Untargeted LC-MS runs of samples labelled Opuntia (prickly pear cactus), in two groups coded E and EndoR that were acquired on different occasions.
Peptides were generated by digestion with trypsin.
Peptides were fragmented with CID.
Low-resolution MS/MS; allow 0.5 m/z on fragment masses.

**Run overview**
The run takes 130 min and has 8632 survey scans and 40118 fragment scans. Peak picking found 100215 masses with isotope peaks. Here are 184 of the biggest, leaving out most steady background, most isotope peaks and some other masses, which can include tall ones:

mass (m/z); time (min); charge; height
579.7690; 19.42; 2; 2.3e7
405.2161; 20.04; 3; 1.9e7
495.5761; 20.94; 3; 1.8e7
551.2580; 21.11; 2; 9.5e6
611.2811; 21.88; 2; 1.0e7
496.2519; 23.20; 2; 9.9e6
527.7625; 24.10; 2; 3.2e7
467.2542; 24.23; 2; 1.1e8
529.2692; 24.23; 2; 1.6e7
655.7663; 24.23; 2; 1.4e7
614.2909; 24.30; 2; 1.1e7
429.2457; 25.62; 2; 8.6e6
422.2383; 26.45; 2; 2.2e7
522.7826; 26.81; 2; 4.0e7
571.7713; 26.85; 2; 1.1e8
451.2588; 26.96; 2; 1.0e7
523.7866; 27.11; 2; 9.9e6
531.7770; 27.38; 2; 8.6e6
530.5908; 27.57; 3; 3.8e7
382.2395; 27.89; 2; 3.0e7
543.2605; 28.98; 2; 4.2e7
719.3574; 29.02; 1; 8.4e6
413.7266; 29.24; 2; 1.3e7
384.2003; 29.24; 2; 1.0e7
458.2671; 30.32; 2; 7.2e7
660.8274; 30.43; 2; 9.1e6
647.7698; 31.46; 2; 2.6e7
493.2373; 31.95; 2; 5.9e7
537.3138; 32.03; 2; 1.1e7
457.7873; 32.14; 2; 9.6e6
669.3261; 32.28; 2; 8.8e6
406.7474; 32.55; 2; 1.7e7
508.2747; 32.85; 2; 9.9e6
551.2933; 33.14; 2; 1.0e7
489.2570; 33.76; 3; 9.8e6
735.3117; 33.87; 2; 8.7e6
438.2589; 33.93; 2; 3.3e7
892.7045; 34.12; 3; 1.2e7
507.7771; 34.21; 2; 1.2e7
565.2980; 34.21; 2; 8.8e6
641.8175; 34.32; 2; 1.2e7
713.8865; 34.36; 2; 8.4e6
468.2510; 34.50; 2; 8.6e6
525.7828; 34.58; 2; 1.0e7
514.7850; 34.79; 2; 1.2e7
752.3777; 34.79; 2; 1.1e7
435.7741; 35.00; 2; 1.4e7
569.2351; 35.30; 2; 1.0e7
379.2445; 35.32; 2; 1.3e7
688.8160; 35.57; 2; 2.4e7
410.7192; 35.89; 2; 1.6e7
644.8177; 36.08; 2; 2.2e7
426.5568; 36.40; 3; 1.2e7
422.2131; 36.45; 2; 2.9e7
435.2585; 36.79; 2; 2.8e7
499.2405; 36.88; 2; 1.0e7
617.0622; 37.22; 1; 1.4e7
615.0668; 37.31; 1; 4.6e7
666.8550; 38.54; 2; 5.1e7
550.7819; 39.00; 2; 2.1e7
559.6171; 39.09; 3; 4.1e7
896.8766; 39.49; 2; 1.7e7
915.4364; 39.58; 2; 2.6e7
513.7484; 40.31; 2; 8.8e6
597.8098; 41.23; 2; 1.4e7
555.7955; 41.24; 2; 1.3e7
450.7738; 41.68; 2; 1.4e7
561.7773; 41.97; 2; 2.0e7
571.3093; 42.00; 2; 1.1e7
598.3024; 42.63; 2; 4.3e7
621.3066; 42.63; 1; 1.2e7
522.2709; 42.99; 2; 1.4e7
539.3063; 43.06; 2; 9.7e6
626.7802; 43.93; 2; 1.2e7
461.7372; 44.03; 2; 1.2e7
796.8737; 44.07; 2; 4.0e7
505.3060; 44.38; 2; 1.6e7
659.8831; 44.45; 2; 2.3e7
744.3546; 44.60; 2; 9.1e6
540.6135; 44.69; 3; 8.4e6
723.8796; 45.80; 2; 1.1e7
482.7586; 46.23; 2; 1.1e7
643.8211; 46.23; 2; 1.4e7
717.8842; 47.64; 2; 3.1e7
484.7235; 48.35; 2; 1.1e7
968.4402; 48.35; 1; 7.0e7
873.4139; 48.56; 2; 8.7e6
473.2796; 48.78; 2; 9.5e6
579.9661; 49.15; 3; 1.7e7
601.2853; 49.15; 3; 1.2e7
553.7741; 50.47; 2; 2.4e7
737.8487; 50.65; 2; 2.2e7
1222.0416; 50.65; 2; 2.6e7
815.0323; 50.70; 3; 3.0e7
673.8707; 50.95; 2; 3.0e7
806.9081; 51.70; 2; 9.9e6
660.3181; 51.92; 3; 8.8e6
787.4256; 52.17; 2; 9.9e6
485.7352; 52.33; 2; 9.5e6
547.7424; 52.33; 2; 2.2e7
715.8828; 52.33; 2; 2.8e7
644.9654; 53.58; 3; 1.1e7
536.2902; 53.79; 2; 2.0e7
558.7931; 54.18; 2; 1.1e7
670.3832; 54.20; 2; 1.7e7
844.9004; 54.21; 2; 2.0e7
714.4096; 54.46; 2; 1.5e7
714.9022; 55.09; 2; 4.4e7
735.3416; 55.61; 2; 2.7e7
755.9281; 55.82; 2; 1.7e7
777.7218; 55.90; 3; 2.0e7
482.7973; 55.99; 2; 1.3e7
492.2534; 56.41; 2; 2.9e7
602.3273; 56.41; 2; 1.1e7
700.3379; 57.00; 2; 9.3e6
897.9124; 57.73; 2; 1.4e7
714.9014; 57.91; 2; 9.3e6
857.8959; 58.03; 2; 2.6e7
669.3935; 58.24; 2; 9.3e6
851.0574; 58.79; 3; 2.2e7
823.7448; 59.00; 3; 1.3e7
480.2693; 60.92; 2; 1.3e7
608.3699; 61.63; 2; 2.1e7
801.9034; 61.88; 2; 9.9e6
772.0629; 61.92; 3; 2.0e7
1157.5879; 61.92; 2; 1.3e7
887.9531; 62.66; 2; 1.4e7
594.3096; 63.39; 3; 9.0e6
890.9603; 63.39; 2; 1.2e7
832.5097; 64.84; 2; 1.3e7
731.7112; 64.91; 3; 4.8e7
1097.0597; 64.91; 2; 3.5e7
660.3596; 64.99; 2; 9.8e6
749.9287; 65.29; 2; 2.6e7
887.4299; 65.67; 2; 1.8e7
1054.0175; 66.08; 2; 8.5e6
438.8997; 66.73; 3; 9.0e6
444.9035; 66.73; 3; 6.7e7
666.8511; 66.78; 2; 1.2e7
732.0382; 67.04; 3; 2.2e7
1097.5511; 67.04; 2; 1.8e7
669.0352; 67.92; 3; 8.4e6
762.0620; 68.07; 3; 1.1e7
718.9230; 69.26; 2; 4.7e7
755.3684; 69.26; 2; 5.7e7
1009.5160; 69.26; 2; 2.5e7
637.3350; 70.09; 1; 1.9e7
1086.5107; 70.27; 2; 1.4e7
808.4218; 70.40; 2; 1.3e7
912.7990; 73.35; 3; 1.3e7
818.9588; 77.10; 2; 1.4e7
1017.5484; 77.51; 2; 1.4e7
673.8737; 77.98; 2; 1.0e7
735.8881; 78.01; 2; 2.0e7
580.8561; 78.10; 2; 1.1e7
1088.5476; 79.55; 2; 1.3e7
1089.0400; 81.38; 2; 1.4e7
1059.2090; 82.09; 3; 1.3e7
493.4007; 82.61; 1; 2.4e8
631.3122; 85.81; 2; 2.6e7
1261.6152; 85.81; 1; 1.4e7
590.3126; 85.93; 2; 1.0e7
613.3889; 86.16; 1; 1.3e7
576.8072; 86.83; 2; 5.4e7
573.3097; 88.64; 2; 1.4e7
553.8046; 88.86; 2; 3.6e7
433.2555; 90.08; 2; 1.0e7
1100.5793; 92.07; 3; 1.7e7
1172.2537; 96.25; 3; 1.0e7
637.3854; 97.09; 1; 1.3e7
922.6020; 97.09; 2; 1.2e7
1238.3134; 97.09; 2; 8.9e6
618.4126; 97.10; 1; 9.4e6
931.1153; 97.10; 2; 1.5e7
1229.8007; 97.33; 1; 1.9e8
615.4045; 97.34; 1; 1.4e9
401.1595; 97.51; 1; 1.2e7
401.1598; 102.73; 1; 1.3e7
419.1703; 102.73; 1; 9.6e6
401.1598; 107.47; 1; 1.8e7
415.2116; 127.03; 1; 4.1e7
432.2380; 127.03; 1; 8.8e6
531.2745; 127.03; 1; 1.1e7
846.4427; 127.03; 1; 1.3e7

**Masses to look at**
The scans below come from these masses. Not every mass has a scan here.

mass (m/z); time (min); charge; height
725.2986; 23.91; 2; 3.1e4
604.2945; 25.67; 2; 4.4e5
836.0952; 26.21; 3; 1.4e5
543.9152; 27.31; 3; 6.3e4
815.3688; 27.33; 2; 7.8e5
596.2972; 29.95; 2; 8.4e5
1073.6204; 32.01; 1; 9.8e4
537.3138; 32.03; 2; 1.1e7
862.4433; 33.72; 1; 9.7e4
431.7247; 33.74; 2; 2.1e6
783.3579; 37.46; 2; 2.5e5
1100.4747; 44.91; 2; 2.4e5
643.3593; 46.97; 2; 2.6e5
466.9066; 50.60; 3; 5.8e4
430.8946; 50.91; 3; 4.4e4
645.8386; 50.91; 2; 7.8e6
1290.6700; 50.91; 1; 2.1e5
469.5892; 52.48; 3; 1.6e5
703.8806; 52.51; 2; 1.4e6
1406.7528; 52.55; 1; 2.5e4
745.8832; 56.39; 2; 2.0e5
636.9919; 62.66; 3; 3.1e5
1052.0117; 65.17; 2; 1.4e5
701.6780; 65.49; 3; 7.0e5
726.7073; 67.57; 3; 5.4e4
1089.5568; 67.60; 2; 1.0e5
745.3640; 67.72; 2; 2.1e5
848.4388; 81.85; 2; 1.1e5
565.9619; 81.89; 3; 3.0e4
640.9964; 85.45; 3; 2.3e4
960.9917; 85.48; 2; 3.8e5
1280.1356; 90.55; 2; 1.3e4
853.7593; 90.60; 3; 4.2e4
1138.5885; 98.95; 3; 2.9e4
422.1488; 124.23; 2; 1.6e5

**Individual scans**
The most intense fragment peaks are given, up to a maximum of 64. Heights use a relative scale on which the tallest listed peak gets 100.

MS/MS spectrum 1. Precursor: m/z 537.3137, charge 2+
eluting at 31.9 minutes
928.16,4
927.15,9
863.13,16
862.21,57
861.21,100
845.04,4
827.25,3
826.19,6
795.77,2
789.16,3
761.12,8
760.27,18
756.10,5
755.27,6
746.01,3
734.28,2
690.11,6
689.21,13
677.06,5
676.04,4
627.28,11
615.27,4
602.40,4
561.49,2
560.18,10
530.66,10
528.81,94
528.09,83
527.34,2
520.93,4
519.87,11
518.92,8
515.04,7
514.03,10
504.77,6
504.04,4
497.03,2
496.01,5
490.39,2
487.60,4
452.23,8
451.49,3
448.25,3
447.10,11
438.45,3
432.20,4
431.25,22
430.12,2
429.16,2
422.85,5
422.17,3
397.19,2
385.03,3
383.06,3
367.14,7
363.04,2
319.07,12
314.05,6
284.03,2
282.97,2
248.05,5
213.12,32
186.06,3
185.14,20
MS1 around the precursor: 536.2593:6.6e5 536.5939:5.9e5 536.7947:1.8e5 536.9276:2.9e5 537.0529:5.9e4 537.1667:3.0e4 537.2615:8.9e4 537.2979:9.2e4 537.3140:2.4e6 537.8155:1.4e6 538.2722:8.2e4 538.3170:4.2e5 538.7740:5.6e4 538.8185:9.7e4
Rank 1: LVTAELQATK
Conf.: 0.99
Alternatives: none found
Marked peaks: 861.21 y8, 528.09 precursor-H2O^2, 862.21 y8 13C, 213.12 b2, 431.25 y8^2, 185.14 a2, 760.27 y7, 689.21 y6, 319.07 y3, 627.28 b6, 447.10 y4, 560.18 y5, 514.03 b5, 761.12 y7 13C, 367.14 b4-H2O, 690.11 y6 13C, 314.05 b3, 755.27 b7, 248.05 y2, 448.25 y4 13C, 385.03 b4, 429.16 y4-H2O

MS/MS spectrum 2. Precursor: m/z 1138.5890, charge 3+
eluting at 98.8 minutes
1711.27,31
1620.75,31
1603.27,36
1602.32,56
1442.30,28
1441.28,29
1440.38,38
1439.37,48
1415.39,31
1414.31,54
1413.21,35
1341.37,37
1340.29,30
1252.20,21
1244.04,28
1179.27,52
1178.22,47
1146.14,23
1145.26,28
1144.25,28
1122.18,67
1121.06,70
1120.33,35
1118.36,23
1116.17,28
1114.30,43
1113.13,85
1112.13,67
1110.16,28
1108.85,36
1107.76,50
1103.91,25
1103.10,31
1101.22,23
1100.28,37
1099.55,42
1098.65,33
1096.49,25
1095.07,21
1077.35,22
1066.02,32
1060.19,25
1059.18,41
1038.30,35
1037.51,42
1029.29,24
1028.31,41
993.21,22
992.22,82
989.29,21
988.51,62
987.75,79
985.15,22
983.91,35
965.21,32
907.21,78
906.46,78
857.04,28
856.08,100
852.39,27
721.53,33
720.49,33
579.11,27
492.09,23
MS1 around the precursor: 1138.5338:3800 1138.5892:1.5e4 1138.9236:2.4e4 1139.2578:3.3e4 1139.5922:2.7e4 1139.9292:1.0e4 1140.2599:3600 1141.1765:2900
Rank 1: VLIDNIEDFAPIVYTPTVGLVC[Carbamidomethyl]QNYSGLFR
Conf.: 0.90
Alternatives: none found
Marked peaks: 856.08 y7, 987.75 y17^2, 906.46 y16^2, 1439.37 b13, 1178.22 y21^2, 1037.51 y18^2, 1059.18 b9, 1440.38 b13 13C, 1413.21 y12, 1340.29 b12, 857.04 y7 13C, 1144.25 y9, 852.39 b15^2, 579.11 y5, 1060.19 b9 13C, 492.09 y4

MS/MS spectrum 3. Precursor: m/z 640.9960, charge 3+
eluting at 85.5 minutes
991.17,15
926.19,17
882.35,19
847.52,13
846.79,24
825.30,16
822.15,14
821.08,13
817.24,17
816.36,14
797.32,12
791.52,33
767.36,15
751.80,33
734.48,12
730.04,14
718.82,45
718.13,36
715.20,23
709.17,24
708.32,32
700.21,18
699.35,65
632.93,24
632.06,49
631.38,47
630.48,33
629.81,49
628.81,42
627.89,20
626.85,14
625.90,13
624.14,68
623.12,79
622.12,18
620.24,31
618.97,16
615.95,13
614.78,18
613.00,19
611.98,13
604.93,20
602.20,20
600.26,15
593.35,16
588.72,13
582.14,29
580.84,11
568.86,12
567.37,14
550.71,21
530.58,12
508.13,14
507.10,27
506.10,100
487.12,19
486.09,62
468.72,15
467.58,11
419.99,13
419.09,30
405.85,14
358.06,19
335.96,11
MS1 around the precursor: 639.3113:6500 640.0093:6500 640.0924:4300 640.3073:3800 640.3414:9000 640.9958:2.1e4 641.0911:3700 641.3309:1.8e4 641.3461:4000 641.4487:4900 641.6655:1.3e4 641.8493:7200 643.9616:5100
Rank 1: SALDVSPFGLIDSLSPM[Oxidation]R
Conf.: 0.99
Alternatives: none found
Marked peaks: 506.10 y4, 699.35 b14-H2O^2, 486.09 b5, 718.82 y13^2, 791.52 b16-H2O^2, 751.80 b15^2, 708.32 b14^2, 419.09 y3, 507.10 y4 13C, 550.71 b11^2, 602.20 y5-NH3, 487.12 b5 13C, 817.24 b8, 825.30 y15^2, 821.08 y7

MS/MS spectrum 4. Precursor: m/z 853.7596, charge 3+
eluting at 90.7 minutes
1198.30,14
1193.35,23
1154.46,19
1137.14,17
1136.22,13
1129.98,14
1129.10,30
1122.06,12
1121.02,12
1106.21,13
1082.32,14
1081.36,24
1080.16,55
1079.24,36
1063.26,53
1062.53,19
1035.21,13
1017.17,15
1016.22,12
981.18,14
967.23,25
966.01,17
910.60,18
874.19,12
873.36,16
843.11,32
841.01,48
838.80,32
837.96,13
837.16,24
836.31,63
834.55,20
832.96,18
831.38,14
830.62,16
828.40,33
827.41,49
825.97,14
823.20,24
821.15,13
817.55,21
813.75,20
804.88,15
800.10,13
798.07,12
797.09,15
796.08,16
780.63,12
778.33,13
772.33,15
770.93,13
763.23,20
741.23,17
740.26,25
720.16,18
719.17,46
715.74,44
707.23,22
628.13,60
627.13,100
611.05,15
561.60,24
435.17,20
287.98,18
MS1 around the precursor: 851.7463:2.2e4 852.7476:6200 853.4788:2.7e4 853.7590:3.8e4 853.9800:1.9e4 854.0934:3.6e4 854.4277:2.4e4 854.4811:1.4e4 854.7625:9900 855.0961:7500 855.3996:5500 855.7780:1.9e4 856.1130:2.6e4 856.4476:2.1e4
Rank 1: SYFTDSLSDLPIVSGEEGNLFIR
Conf.: 0.90
Alternatives: none found
Marked peaks: 1063.26 b20^2, 719.17 y6, 715.74 y13^2, 1193.35 b22^2, 435.17 y3, 720.16 y6 13C, 873.36 y16^2 or a8, 611.05 y11^2, 772.33 y14^2, 1016.22 b9

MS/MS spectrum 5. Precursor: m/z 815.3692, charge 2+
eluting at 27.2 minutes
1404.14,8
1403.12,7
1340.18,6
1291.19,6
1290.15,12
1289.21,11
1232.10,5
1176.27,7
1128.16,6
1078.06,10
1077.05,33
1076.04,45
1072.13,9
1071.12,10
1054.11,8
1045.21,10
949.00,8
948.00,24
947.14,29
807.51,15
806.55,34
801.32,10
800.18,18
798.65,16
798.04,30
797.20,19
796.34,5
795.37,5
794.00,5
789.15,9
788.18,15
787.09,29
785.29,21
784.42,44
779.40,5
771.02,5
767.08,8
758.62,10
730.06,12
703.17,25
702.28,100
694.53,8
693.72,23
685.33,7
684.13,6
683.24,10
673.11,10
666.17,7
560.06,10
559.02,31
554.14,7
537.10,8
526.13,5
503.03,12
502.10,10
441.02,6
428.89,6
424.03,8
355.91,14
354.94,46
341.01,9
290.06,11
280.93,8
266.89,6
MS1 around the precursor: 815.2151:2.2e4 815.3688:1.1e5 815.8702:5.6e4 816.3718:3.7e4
Rank 1: IINGGVEC[Carbamidomethyl]GGNGPDDR
Conf.: 0.99
Alternatives: none found
Marked peaks: 702.28 y14^2, 1076.04 y10, 806.55 precursor-H2O^2, 1077.05 y10 13C, 559.02 y5, 947.14 y9, 787.09 y8, 788.18 y8 13C, 730.06 y7, 290.06 y2, 1289.21 y13, 758.62 y15^2, 560.06 y5 13C, 502.10 y4, 673.11 y6, 683.24 b7, 341.01 b3, 537.10 b6-NH3, 666.17 b7-NH3, 554.14 b6, 1128.16 b12, 684.13 b7 13C, 526.13 a6

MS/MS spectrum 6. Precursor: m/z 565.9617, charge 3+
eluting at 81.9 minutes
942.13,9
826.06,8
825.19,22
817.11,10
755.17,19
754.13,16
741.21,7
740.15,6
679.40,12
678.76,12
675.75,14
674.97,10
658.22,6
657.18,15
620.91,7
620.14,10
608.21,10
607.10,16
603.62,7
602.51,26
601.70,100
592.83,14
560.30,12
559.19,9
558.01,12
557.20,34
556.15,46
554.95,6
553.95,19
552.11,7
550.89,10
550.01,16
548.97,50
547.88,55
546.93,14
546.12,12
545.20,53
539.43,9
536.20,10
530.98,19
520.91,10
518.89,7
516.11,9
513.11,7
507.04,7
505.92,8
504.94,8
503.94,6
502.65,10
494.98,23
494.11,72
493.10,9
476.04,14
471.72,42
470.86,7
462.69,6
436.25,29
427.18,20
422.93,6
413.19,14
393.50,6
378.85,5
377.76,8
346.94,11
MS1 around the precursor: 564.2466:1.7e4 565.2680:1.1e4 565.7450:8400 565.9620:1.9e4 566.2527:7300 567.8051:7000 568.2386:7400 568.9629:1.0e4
Rank 1: QSVELNSIAFLFDGR
Conf.: 0.99
Alternatives: none found
Marked peaks: 601.70 b11^2, 494.11 y4, 545.20 b10^2, 471.72 b9^2, 436.25 b8^2, 494.98 y4 13C, 825.19 y7, 607.10 y5, 754.13 y6, 592.83 b11-H2O^2, 413.19 y7^2, 476.04 y4-H2O, 346.94 y3, 377.76 y6^2, 826.06 y7 13C, 513.11 y9^2, 740.15 b7-H2O, 462.69 b9-H2O^2

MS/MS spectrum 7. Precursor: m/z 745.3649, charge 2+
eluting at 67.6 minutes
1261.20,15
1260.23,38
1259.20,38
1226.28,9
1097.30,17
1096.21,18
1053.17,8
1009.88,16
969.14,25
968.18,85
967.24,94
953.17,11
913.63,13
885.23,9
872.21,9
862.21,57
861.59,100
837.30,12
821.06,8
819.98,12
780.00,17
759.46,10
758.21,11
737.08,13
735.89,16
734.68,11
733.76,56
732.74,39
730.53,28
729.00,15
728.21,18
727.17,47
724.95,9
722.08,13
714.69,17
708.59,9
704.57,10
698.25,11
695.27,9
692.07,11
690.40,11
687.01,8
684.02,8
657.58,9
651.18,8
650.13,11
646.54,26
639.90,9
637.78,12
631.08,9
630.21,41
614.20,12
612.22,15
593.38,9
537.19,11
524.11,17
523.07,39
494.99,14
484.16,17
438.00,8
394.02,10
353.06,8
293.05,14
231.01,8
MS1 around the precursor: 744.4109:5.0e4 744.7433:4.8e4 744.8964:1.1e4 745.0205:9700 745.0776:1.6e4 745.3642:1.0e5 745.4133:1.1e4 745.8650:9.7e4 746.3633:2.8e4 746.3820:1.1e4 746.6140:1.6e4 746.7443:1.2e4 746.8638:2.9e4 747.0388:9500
Rank 1: VMYEPWFVQYK
Conf.: 0.95
Alternatives: none found
Marked peaks: 967.24 y7, 630.21 y9^2, 523.07 b4, 1259.20 y9, 1096.21 y8, 484.16 y7^2, 524.11 b4 13C, 494.99 a4, 953.17 b7, 537.19 y4, 394.02 b3, 231.01 b2, 438.00 y3, 684.02 y5

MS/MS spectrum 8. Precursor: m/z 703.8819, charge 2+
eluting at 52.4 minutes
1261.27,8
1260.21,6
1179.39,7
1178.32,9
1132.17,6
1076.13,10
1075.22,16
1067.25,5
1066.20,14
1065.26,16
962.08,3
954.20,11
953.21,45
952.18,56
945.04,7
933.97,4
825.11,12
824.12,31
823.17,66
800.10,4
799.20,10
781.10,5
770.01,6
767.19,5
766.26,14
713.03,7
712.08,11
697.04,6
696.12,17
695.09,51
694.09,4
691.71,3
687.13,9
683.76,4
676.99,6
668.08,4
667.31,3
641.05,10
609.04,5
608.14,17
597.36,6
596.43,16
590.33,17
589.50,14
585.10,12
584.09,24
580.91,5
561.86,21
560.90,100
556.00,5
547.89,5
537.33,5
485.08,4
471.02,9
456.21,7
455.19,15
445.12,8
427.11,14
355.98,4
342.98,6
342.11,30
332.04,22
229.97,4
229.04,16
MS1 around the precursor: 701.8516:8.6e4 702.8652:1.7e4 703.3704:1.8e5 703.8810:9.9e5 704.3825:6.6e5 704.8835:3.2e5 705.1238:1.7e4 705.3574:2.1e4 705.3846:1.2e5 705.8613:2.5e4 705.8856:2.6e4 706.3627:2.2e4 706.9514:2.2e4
Rank 1: VELIEGASYLGQK
Conf.: 0.99
Alternatives: none found
Marked peaks: 823.17 y8, 952.18 y9, 695.09 y6, 824.12 y8 13C, 342.11 b3, 584.09 b5, 332.04 y3, 608.14 y5, 696.12 y6 13C, 1075.22 b10, 1065.26 y10, 229.04 b2, 455.19 b4, 427.11 a4 or y4-H2O, 589.50 y11^2, 766.26 y7, 585.10 b5 13C, 712.08 b7, 1076.13 b10 13C, 641.05 b6, 799.20 b8, 1178.32 y11, 445.12 y4, 1179.39 y11 13C, 609.04 y5 13C, 781.10 b8-H2O, 767.19 y7 13C, 556.00 a5, 800.10 b8 13C, 694.09 b7-H2O, 962.08 b9

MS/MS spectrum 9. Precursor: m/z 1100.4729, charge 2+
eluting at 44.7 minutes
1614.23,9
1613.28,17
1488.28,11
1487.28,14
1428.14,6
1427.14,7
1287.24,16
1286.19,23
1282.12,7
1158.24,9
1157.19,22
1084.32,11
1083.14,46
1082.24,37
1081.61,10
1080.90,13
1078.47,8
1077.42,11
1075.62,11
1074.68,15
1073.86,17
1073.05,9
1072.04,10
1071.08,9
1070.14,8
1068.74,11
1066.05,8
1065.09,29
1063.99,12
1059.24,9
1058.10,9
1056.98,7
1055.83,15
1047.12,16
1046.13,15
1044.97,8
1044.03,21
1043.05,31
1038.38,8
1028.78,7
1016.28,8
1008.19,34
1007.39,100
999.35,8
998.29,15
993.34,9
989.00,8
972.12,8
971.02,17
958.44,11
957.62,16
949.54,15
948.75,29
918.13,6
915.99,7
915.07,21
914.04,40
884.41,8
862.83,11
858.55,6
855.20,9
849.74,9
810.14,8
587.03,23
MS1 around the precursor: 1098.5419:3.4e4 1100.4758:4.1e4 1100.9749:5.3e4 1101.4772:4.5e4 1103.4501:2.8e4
Rank 1: unidentified

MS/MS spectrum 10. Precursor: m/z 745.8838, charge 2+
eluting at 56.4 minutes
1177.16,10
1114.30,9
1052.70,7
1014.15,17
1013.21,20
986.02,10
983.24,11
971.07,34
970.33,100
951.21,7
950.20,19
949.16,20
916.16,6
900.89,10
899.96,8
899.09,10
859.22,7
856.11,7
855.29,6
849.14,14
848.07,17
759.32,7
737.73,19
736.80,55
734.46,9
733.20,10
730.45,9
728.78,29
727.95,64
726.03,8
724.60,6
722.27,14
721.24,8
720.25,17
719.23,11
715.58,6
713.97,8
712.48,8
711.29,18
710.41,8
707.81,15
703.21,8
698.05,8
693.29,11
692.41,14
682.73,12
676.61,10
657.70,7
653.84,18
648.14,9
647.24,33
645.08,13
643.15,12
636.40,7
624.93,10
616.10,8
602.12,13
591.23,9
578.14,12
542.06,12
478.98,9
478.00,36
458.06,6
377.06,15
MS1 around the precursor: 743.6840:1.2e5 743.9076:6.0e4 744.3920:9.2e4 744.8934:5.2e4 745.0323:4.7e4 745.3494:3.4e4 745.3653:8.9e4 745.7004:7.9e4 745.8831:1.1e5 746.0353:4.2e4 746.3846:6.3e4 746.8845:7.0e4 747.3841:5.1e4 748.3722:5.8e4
Rank 1: ALEDLTQELTTEK
Conf.: 0.99
Alternatives: none found
Marked peaks: 736.80 precursor-H2O^2, 478.00 y4, 949.16 y8, 1013.21 b9, 653.84 y11^2, 848.07 y7, 720.25 y6, 377.06 y3, 542.06 b5, 643.15 b6, 591.23 y5, 1114.30 b10, 478.98 y4 13C, 721.24 y6 13C, 710.41 y12^2

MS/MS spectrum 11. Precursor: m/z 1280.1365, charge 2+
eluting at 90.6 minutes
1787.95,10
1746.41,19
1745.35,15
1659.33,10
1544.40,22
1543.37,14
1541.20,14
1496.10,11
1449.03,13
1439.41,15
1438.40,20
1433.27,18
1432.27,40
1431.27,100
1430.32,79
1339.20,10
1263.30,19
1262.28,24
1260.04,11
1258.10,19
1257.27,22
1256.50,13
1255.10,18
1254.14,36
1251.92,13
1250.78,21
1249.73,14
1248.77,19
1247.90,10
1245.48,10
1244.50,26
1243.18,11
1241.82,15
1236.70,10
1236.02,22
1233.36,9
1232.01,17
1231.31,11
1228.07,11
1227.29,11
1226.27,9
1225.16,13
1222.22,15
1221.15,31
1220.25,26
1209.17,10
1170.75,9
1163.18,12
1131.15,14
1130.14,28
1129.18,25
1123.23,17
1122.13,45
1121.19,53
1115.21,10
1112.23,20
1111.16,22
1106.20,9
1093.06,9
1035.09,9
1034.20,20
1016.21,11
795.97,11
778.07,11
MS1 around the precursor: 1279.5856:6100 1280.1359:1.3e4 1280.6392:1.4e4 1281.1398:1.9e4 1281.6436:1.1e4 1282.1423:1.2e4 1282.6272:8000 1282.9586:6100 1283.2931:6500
Rank 1: SYFTDSLSDLPIVSGEEGNLFIR
Conf.: 0.90
Alternatives: none found
Marked peaks: 1430.32 y13, 1121.19 y10, 1122.13 y10 13C, 1220.25 y11, 1129.18 b10, 1111.16 b10-H2O, 1438.40 b13, 1034.20 y9, 1439.41 b13 13C, 1543.37 y14, 1016.21 b9, 795.97 b7-H2O, 1339.20 b12, 1035.09 y9 13C

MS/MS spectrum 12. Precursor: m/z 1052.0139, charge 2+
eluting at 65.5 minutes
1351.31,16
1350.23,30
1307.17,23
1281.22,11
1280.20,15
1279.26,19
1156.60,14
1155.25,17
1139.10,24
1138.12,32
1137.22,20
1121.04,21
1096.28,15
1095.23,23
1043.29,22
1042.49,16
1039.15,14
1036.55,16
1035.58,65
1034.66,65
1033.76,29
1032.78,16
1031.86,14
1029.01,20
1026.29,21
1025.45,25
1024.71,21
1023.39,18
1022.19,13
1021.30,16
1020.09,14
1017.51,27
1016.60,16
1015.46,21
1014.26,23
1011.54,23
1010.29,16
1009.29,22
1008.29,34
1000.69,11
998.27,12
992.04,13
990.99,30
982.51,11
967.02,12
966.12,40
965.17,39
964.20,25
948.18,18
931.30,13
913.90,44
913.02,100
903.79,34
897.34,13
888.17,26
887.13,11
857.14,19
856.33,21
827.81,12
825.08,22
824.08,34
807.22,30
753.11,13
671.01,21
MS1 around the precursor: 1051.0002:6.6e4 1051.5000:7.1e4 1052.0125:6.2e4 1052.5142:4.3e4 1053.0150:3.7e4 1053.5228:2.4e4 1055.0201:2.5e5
Rank 1: YDIGTGFGHFAIATQDVYK
Conf.: 0.90
Alternatives: none found
Marked peaks: 913.02 y17^2, 1008.29 y9, 824.08 y7, 1350.23 b13, 1095.23 b10, 825.08 y7 13C, 1009.29 y9 13C, 856.33 y16^2, 1279.26 b12, 948.18 b9, 1155.25 y10, 1351.31 b13 13C, 1280.20 b12 13C, 1096.28 b10 13C, 753.11 y6, 827.81 y15^2

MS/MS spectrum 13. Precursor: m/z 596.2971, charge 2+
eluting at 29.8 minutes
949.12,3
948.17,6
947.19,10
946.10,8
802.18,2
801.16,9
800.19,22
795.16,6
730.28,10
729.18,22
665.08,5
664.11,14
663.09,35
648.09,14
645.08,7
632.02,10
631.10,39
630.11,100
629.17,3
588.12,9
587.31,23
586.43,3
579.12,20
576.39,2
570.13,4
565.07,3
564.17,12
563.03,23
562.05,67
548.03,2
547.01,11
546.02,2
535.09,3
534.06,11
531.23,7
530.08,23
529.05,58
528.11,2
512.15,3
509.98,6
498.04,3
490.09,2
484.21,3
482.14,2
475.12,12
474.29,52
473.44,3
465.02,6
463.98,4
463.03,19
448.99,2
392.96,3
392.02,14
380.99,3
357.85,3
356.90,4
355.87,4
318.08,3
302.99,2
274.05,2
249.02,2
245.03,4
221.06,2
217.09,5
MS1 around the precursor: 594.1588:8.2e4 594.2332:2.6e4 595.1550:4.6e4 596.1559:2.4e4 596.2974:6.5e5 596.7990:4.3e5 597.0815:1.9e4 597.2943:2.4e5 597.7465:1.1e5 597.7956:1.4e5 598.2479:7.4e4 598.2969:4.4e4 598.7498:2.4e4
Rank 1: MIM[Oxidation]AVTPEQR
Conf.: 0.99
Alternatives: none found
Marked peaks: 630.11 y5, 562.05 b5, 529.05 y4, 474.29 y8^2, 631.10 y5 13C, 663.09 b6, 563.03 b5 13C, 530.08 y4 13C, 587.31 precursor-H2O^2, 800.19 y7, 729.18 y6, 463.03 b4, 664.11 b6 13C, 392.02 b3, 534.06 a5, 947.19 y8, 730.28 y6 13C, 801.16 y7 13C, 645.08 b6-H2O, 948.17 y8 13C, 463.98 b4 13C, 245.03 b2, 392.96 b3 13C, 512.15 y4-NH3, 302.99 y2

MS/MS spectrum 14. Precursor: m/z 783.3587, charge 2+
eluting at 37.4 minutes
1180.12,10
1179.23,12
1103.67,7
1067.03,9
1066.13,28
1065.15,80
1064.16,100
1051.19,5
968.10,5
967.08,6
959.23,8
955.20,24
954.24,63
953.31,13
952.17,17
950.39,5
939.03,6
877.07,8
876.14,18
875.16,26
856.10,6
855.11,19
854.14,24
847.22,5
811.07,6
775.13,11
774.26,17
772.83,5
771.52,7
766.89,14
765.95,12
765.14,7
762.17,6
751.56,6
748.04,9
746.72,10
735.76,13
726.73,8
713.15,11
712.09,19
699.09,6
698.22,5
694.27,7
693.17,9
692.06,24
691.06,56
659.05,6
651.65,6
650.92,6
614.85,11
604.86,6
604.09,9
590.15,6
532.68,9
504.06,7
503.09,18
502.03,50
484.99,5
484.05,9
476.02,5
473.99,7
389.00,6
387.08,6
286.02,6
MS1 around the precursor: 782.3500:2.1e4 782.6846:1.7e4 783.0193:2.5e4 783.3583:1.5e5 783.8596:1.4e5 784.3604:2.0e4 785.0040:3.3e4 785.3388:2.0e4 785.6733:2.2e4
Rank 1: IGDTDPLYSQEGDR
Conf.: 0.99
Alternatives: none found
Marked peaks: 1064.16 y9, 1065.15 y9 13C, 691.06 y6, 502.03 b5, 875.16 b8, 854.14 y7, 692.06 y6 13C, 712.09 b7, 876.14 b8 13C, 503.09 b5 13C, 774.26 precursor-H2O^2, 1179.23 y10, 713.15 b7 13C, 1180.12 y10 13C, 604.09 y5, 484.05 b5-H2O or y8^2, 532.68 y9^2, 726.73 y13^2, 473.99 a5, 387.08 b4, 967.08 y8, 590.15 y10^2, 286.02 b3, 847.22 a8, 698.22 y12^2, 476.02 y4

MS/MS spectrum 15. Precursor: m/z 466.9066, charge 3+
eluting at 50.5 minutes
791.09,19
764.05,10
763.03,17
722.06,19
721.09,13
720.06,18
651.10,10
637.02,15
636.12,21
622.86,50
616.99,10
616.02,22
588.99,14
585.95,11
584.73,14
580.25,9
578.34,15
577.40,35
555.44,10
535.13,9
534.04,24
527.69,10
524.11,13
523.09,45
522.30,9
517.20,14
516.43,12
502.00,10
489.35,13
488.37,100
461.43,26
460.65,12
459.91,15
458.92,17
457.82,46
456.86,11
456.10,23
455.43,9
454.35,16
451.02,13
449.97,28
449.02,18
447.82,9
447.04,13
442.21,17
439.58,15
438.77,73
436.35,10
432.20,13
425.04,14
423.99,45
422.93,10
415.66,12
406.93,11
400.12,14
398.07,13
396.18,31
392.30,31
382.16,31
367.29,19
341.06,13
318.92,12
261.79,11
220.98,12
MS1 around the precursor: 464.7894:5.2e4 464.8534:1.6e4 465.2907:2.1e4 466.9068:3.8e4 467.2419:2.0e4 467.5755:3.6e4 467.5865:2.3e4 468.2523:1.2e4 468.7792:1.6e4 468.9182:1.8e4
Rank 1: HYSDIFIVGGYK
Conf.: 0.65
Alternatives: none found
Marked peaks: 488.37 b8^2, 438.77 b7^2, 523.09 y5, 423.99 y4, 392.30 y7^2, 382.16 b6^2, 616.02 b5, 636.12 y6, 425.04 y4 13C, 524.11 y5 13C, 616.99 b5 13C

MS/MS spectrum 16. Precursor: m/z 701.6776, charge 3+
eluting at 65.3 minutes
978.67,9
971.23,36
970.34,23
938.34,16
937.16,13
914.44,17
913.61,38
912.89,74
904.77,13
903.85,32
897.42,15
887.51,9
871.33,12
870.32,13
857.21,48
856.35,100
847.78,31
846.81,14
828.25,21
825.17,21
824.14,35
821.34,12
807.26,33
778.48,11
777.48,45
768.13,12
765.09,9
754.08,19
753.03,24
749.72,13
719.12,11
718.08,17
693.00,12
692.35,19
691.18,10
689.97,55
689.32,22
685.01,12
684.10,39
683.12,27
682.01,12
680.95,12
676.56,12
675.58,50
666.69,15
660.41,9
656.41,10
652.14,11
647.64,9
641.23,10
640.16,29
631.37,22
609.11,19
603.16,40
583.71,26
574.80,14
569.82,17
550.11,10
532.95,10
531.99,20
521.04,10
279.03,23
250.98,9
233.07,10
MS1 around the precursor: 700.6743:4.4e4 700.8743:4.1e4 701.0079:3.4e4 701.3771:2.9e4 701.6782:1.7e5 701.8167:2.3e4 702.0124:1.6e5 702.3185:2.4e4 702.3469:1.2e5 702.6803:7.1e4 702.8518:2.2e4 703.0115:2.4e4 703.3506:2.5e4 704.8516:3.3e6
Same neutral mass as scan 12, in a different charge state and at about the same time. Shared peaks include that scan's y6, y7, y16^2 and y17^2.
Rank 1: YDIGTGFGHFAIATQDVYK
Conf.: 0.99
Alternatives: none found
Marked peaks: 856.35 y16^2, 912.89 y17^2, 675.58 b13^2 or y12^2, 777.48 y14^2, 824.14 y7, 847.78 b16^2, 640.16 b12^2, 583.71 b11^2, 753.03 y6, 279.03 b2, 825.17 y7 13C, 531.99 b5-H2O, 897.42 b17^2, 937.16 y8, 652.14 y5, 550.11 b5, 250.98 a2, 978.67 b18^2

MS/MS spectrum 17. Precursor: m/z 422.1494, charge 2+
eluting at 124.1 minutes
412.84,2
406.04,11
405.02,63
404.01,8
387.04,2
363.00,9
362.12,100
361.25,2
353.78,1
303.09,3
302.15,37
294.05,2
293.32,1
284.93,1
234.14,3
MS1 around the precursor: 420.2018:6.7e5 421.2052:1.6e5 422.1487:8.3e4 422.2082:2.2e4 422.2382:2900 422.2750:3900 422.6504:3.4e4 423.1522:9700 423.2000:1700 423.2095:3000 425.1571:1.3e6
Rank 1: no peptide assigned

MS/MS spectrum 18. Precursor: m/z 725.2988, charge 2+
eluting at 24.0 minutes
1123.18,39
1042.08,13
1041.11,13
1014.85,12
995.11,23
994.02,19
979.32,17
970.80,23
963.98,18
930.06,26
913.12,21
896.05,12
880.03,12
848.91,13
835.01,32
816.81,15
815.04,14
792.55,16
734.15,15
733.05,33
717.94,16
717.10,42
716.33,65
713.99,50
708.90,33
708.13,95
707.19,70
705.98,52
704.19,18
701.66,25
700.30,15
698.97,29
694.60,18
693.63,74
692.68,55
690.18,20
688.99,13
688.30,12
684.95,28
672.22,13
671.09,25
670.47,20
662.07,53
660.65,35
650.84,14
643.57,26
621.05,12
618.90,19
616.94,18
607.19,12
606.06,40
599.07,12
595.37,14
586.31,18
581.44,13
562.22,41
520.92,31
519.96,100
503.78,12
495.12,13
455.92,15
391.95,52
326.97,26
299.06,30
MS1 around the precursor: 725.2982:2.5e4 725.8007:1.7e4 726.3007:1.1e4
Rank 1: YYENM[Oxidation]NVQC[Carbamidomethyl]GR
Conf.: 0.99
Alternatives: none found
Marked peaks: 519.96 y4, 716.33 precursor-H2O^2, 391.95 y3, 562.22 y9^2, 1123.18 y9, 733.05 y6, 520.92 y4 13C, 299.06 a2, 698.97 b5-H2O, 930.06 b7, 643.57 y10^2, 326.97 b2, 913.12 b7-NH3, 618.90 y5, 994.02 y8, 734.15 y6 13C, 455.92 b3, 1041.11 b8-NH3, 880.03 y7

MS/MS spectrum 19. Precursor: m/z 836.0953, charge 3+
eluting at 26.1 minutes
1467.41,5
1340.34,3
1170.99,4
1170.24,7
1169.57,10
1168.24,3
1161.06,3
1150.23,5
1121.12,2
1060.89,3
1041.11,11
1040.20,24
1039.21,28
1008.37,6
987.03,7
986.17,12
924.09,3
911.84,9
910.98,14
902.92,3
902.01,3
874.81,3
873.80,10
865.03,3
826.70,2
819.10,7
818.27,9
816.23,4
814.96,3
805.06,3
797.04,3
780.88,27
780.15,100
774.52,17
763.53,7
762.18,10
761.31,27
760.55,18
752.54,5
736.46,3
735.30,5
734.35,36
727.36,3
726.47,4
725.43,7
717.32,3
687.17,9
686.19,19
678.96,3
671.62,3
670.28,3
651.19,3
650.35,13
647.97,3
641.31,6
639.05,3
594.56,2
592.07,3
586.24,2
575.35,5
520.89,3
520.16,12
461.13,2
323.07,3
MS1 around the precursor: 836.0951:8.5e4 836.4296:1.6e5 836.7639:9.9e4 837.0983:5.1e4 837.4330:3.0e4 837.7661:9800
Rank 1: PAPPKPATPEPQQQPQQPQGGEAK
Conf.: 0.90
Alternatives: none found
Marked peaks: 780.15 y22^3, 734.35 b14^2, 1039.21 y10, 761.31 y14^2, 686.19 y7, 910.98 b17^2, 520.16 y10^2, 986.17 b10, 873.80 y16^2, 1169.57 y22^2, 687.17 y7 13C, 987.03 b10 13C, 641.31 b7-H2O, 1008.37 y19^2, 670.28 b13^2, 1121.12 y21^2, 461.13 y5

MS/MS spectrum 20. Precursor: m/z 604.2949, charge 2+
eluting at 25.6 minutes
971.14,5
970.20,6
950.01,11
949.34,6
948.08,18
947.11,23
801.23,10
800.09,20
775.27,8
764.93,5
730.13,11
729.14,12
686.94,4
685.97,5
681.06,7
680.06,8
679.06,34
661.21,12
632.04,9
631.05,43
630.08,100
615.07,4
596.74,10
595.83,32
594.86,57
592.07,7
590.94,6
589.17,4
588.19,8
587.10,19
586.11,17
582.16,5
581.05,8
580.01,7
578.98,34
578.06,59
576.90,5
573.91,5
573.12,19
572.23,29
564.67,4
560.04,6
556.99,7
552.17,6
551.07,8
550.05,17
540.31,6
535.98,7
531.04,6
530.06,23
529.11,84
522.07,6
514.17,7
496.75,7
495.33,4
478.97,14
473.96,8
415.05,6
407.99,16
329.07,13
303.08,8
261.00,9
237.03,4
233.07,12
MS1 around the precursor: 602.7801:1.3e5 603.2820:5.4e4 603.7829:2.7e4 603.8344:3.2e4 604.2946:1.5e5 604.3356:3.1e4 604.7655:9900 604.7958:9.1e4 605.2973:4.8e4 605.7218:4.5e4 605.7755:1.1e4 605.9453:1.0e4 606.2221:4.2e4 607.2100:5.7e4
Against scan 13, this peptide measures about 16.00 Da heavier. Recurring here: that scan's y2, y4, y5, y6, y7 and y8. Moved by the same mass: that scan's b2 to 261.00, b3 to 407.99, b4 to 478.97, b5 to 578.06, b6 to 679.06.
Rank 1: M[Oxidation]IM[Oxidation]AVTPEQR
Conf.: 0.99
Alternatives: none found
Marked peaks: 630.08 y5, 529.11 y4, 578.06 b5, 594.86 precursor-H2O^2, 631.05 y5 13C, 679.06 b6, 530.06 y4 13C, 947.11 y8, 800.09 y7, 948.08 y8 13C, 550.05 a5, 407.99 b3, 478.97 b4, 729.14 y6, 801.23 y7 13C, 261.00 b2, 303.08 y2, 680.06 b6 13C, 560.04 b5-H2O, 415.05 y3-NH3

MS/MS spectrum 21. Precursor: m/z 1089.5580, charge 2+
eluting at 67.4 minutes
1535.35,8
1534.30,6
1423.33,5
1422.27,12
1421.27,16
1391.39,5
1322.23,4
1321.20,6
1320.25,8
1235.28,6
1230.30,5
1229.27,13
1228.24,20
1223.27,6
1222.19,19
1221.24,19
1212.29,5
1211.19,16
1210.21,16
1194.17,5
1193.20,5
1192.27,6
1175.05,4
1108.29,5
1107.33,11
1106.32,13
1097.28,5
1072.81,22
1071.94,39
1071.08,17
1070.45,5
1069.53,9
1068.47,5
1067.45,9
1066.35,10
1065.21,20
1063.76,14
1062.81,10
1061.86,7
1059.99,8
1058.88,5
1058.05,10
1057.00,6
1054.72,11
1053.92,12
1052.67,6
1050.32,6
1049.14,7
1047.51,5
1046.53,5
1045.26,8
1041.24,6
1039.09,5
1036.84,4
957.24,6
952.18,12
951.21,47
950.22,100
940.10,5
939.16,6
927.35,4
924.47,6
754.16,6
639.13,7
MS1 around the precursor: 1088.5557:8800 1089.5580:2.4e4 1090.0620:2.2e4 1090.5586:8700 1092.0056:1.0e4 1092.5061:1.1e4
Rank 1: SSGVNAGALTVDGVPVDSYLTR
Conf.: 0.90
Alternatives: none found
Marked peaks: 950.22 y8, 951.21 y8 13C, 1228.24 b14, 1221.24 y11, 1222.19 y11 13C, 1210.21 b14-H2O, 1421.27 y13, 1106.32 y10, 1229.27 b14 13C, 1422.27 y13 13C, 1107.33 y10 13C, 1320.25 y12, 1049.14 y9, 639.13 y5, 1321.20 y12 13C, 957.24 b11, 754.16 y6, 939.16 b11-H2O

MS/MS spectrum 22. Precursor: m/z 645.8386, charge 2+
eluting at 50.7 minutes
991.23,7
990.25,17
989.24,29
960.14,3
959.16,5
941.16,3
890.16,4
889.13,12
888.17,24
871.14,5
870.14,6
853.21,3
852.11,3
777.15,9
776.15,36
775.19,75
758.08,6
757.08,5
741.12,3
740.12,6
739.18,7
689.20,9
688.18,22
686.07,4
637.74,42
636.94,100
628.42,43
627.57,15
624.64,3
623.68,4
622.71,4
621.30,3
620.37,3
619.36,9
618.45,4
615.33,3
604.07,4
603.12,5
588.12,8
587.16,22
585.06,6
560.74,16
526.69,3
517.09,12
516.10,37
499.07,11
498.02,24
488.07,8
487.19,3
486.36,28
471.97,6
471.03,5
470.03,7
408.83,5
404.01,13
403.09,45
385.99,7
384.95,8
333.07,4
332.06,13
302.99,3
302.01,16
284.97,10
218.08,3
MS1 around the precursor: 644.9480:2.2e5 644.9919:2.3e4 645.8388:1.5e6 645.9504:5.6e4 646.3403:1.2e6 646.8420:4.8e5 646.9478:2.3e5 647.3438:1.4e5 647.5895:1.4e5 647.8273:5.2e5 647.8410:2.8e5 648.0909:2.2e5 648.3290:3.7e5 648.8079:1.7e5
Rank 1: WDTISTAIANAK
Conf.: 0.99
Alternatives: none found
Marked peaks: 636.94 precursor-H2O^2, 775.19 y8 or b7, 403.09 y4, 516.10 y5 or b4, 989.24 y10, 498.02 b4-H2O, 888.17 b8 or y9, 688.18 y7, 587.16 y6, 990.25 y10 13C, 302.01 b2, 404.01 y4 13C, 332.06 y3, 499.07 b4-H2O 13C, 689.20 y7 13C, 488.07 a4, 588.12 y6 13C, 585.06 b5-H2O, 959.16 b9, 603.12 b5, 686.07 b6-H2O, 218.08 y2, 960.14 b9 13C, 941.16 b9-H2O

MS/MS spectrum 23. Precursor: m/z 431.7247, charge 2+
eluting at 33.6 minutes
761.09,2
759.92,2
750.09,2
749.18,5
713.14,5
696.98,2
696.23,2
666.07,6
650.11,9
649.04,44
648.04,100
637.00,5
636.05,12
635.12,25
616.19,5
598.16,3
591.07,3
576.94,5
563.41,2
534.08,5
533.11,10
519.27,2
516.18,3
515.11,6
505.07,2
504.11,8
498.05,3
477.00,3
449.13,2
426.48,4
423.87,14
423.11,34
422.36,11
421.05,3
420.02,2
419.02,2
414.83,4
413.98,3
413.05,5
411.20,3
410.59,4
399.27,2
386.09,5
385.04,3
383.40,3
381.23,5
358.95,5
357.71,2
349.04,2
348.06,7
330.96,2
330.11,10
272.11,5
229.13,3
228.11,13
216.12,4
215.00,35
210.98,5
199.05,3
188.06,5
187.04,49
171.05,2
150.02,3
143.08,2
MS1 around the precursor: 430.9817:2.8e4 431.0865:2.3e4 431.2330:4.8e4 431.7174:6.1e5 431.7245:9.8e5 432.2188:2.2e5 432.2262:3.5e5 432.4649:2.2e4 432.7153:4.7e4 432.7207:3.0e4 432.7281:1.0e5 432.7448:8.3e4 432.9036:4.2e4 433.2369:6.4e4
Rank 1: TLDFNPR
Conf.: 0.95
Alternatives: none found
Marked peaks: 648.04 y5, 187.04 a2, 649.04 y5 13C, 215.00 b2, 422.36 precursor-H2O^2, 533.11 y4, 330.11 b3, 386.09 y3, 272.11 y2, 477.00 b4, 591.07 b5

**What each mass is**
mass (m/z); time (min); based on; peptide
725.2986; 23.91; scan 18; YYENM[Oxidation]NVQC[Carbamidomethyl]GR
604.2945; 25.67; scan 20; M[Oxidation]IM[Oxidation]AVTPEQR
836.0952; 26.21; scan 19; PAPPKPATPEPQQQPQQPQGGEAK
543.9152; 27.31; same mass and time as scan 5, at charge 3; IINGGVEC[Carbamidomethyl]GGNGPDDR
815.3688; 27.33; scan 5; IINGGVEC[Carbamidomethyl]GGNGPDDR
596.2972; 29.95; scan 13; MIM[Oxidation]AVTPEQR
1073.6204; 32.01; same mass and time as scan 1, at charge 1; LVTAELQATK
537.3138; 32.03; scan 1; LVTAELQATK
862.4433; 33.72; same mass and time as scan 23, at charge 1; TLDFNPR
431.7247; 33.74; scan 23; TLDFNPR
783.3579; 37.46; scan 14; IGDTDPLYSQEGDR
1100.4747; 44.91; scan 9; unlabelled
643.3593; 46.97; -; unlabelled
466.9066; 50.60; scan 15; HYSDIFIVGGYK (uncertain)
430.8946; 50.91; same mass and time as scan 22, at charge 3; WDTISTAIANAK
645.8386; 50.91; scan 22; WDTISTAIANAK
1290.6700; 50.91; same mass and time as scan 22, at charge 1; WDTISTAIANAK
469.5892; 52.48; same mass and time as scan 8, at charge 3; VELIEGASYLGQK
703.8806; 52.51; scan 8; VELIEGASYLGQK
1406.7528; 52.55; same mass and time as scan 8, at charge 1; VELIEGASYLGQK
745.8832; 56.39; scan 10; ALEDLTQELTTEK
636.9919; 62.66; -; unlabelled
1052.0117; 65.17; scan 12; YDIGTGFGHFAIATQDVYK
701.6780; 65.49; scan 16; YDIGTGFGHFAIATQDVYK
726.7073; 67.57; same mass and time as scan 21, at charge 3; SSGVNAGALTVDGVPVDSYLTR
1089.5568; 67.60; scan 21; SSGVNAGALTVDGVPVDSYLTR
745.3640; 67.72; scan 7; VMYEPWFVQYK
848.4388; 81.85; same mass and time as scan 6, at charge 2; QSVELNSIAFLFDGR
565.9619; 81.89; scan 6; QSVELNSIAFLFDGR
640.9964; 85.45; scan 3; SALDVSPFGLIDSLSPM[Oxidation]R
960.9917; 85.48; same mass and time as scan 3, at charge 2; SALDVSPFGLIDSLSPM[Oxidation]R
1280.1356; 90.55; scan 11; SYFTDSLSDLPIVSGEEGNLFIR
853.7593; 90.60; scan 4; SYFTDSLSDLPIVSGEEGNLFIR
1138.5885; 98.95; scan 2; VLIDNIEDFAPIVYTPTVGLVC[Carbamidomethyl]QNYSGLFR
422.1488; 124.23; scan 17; unlabelled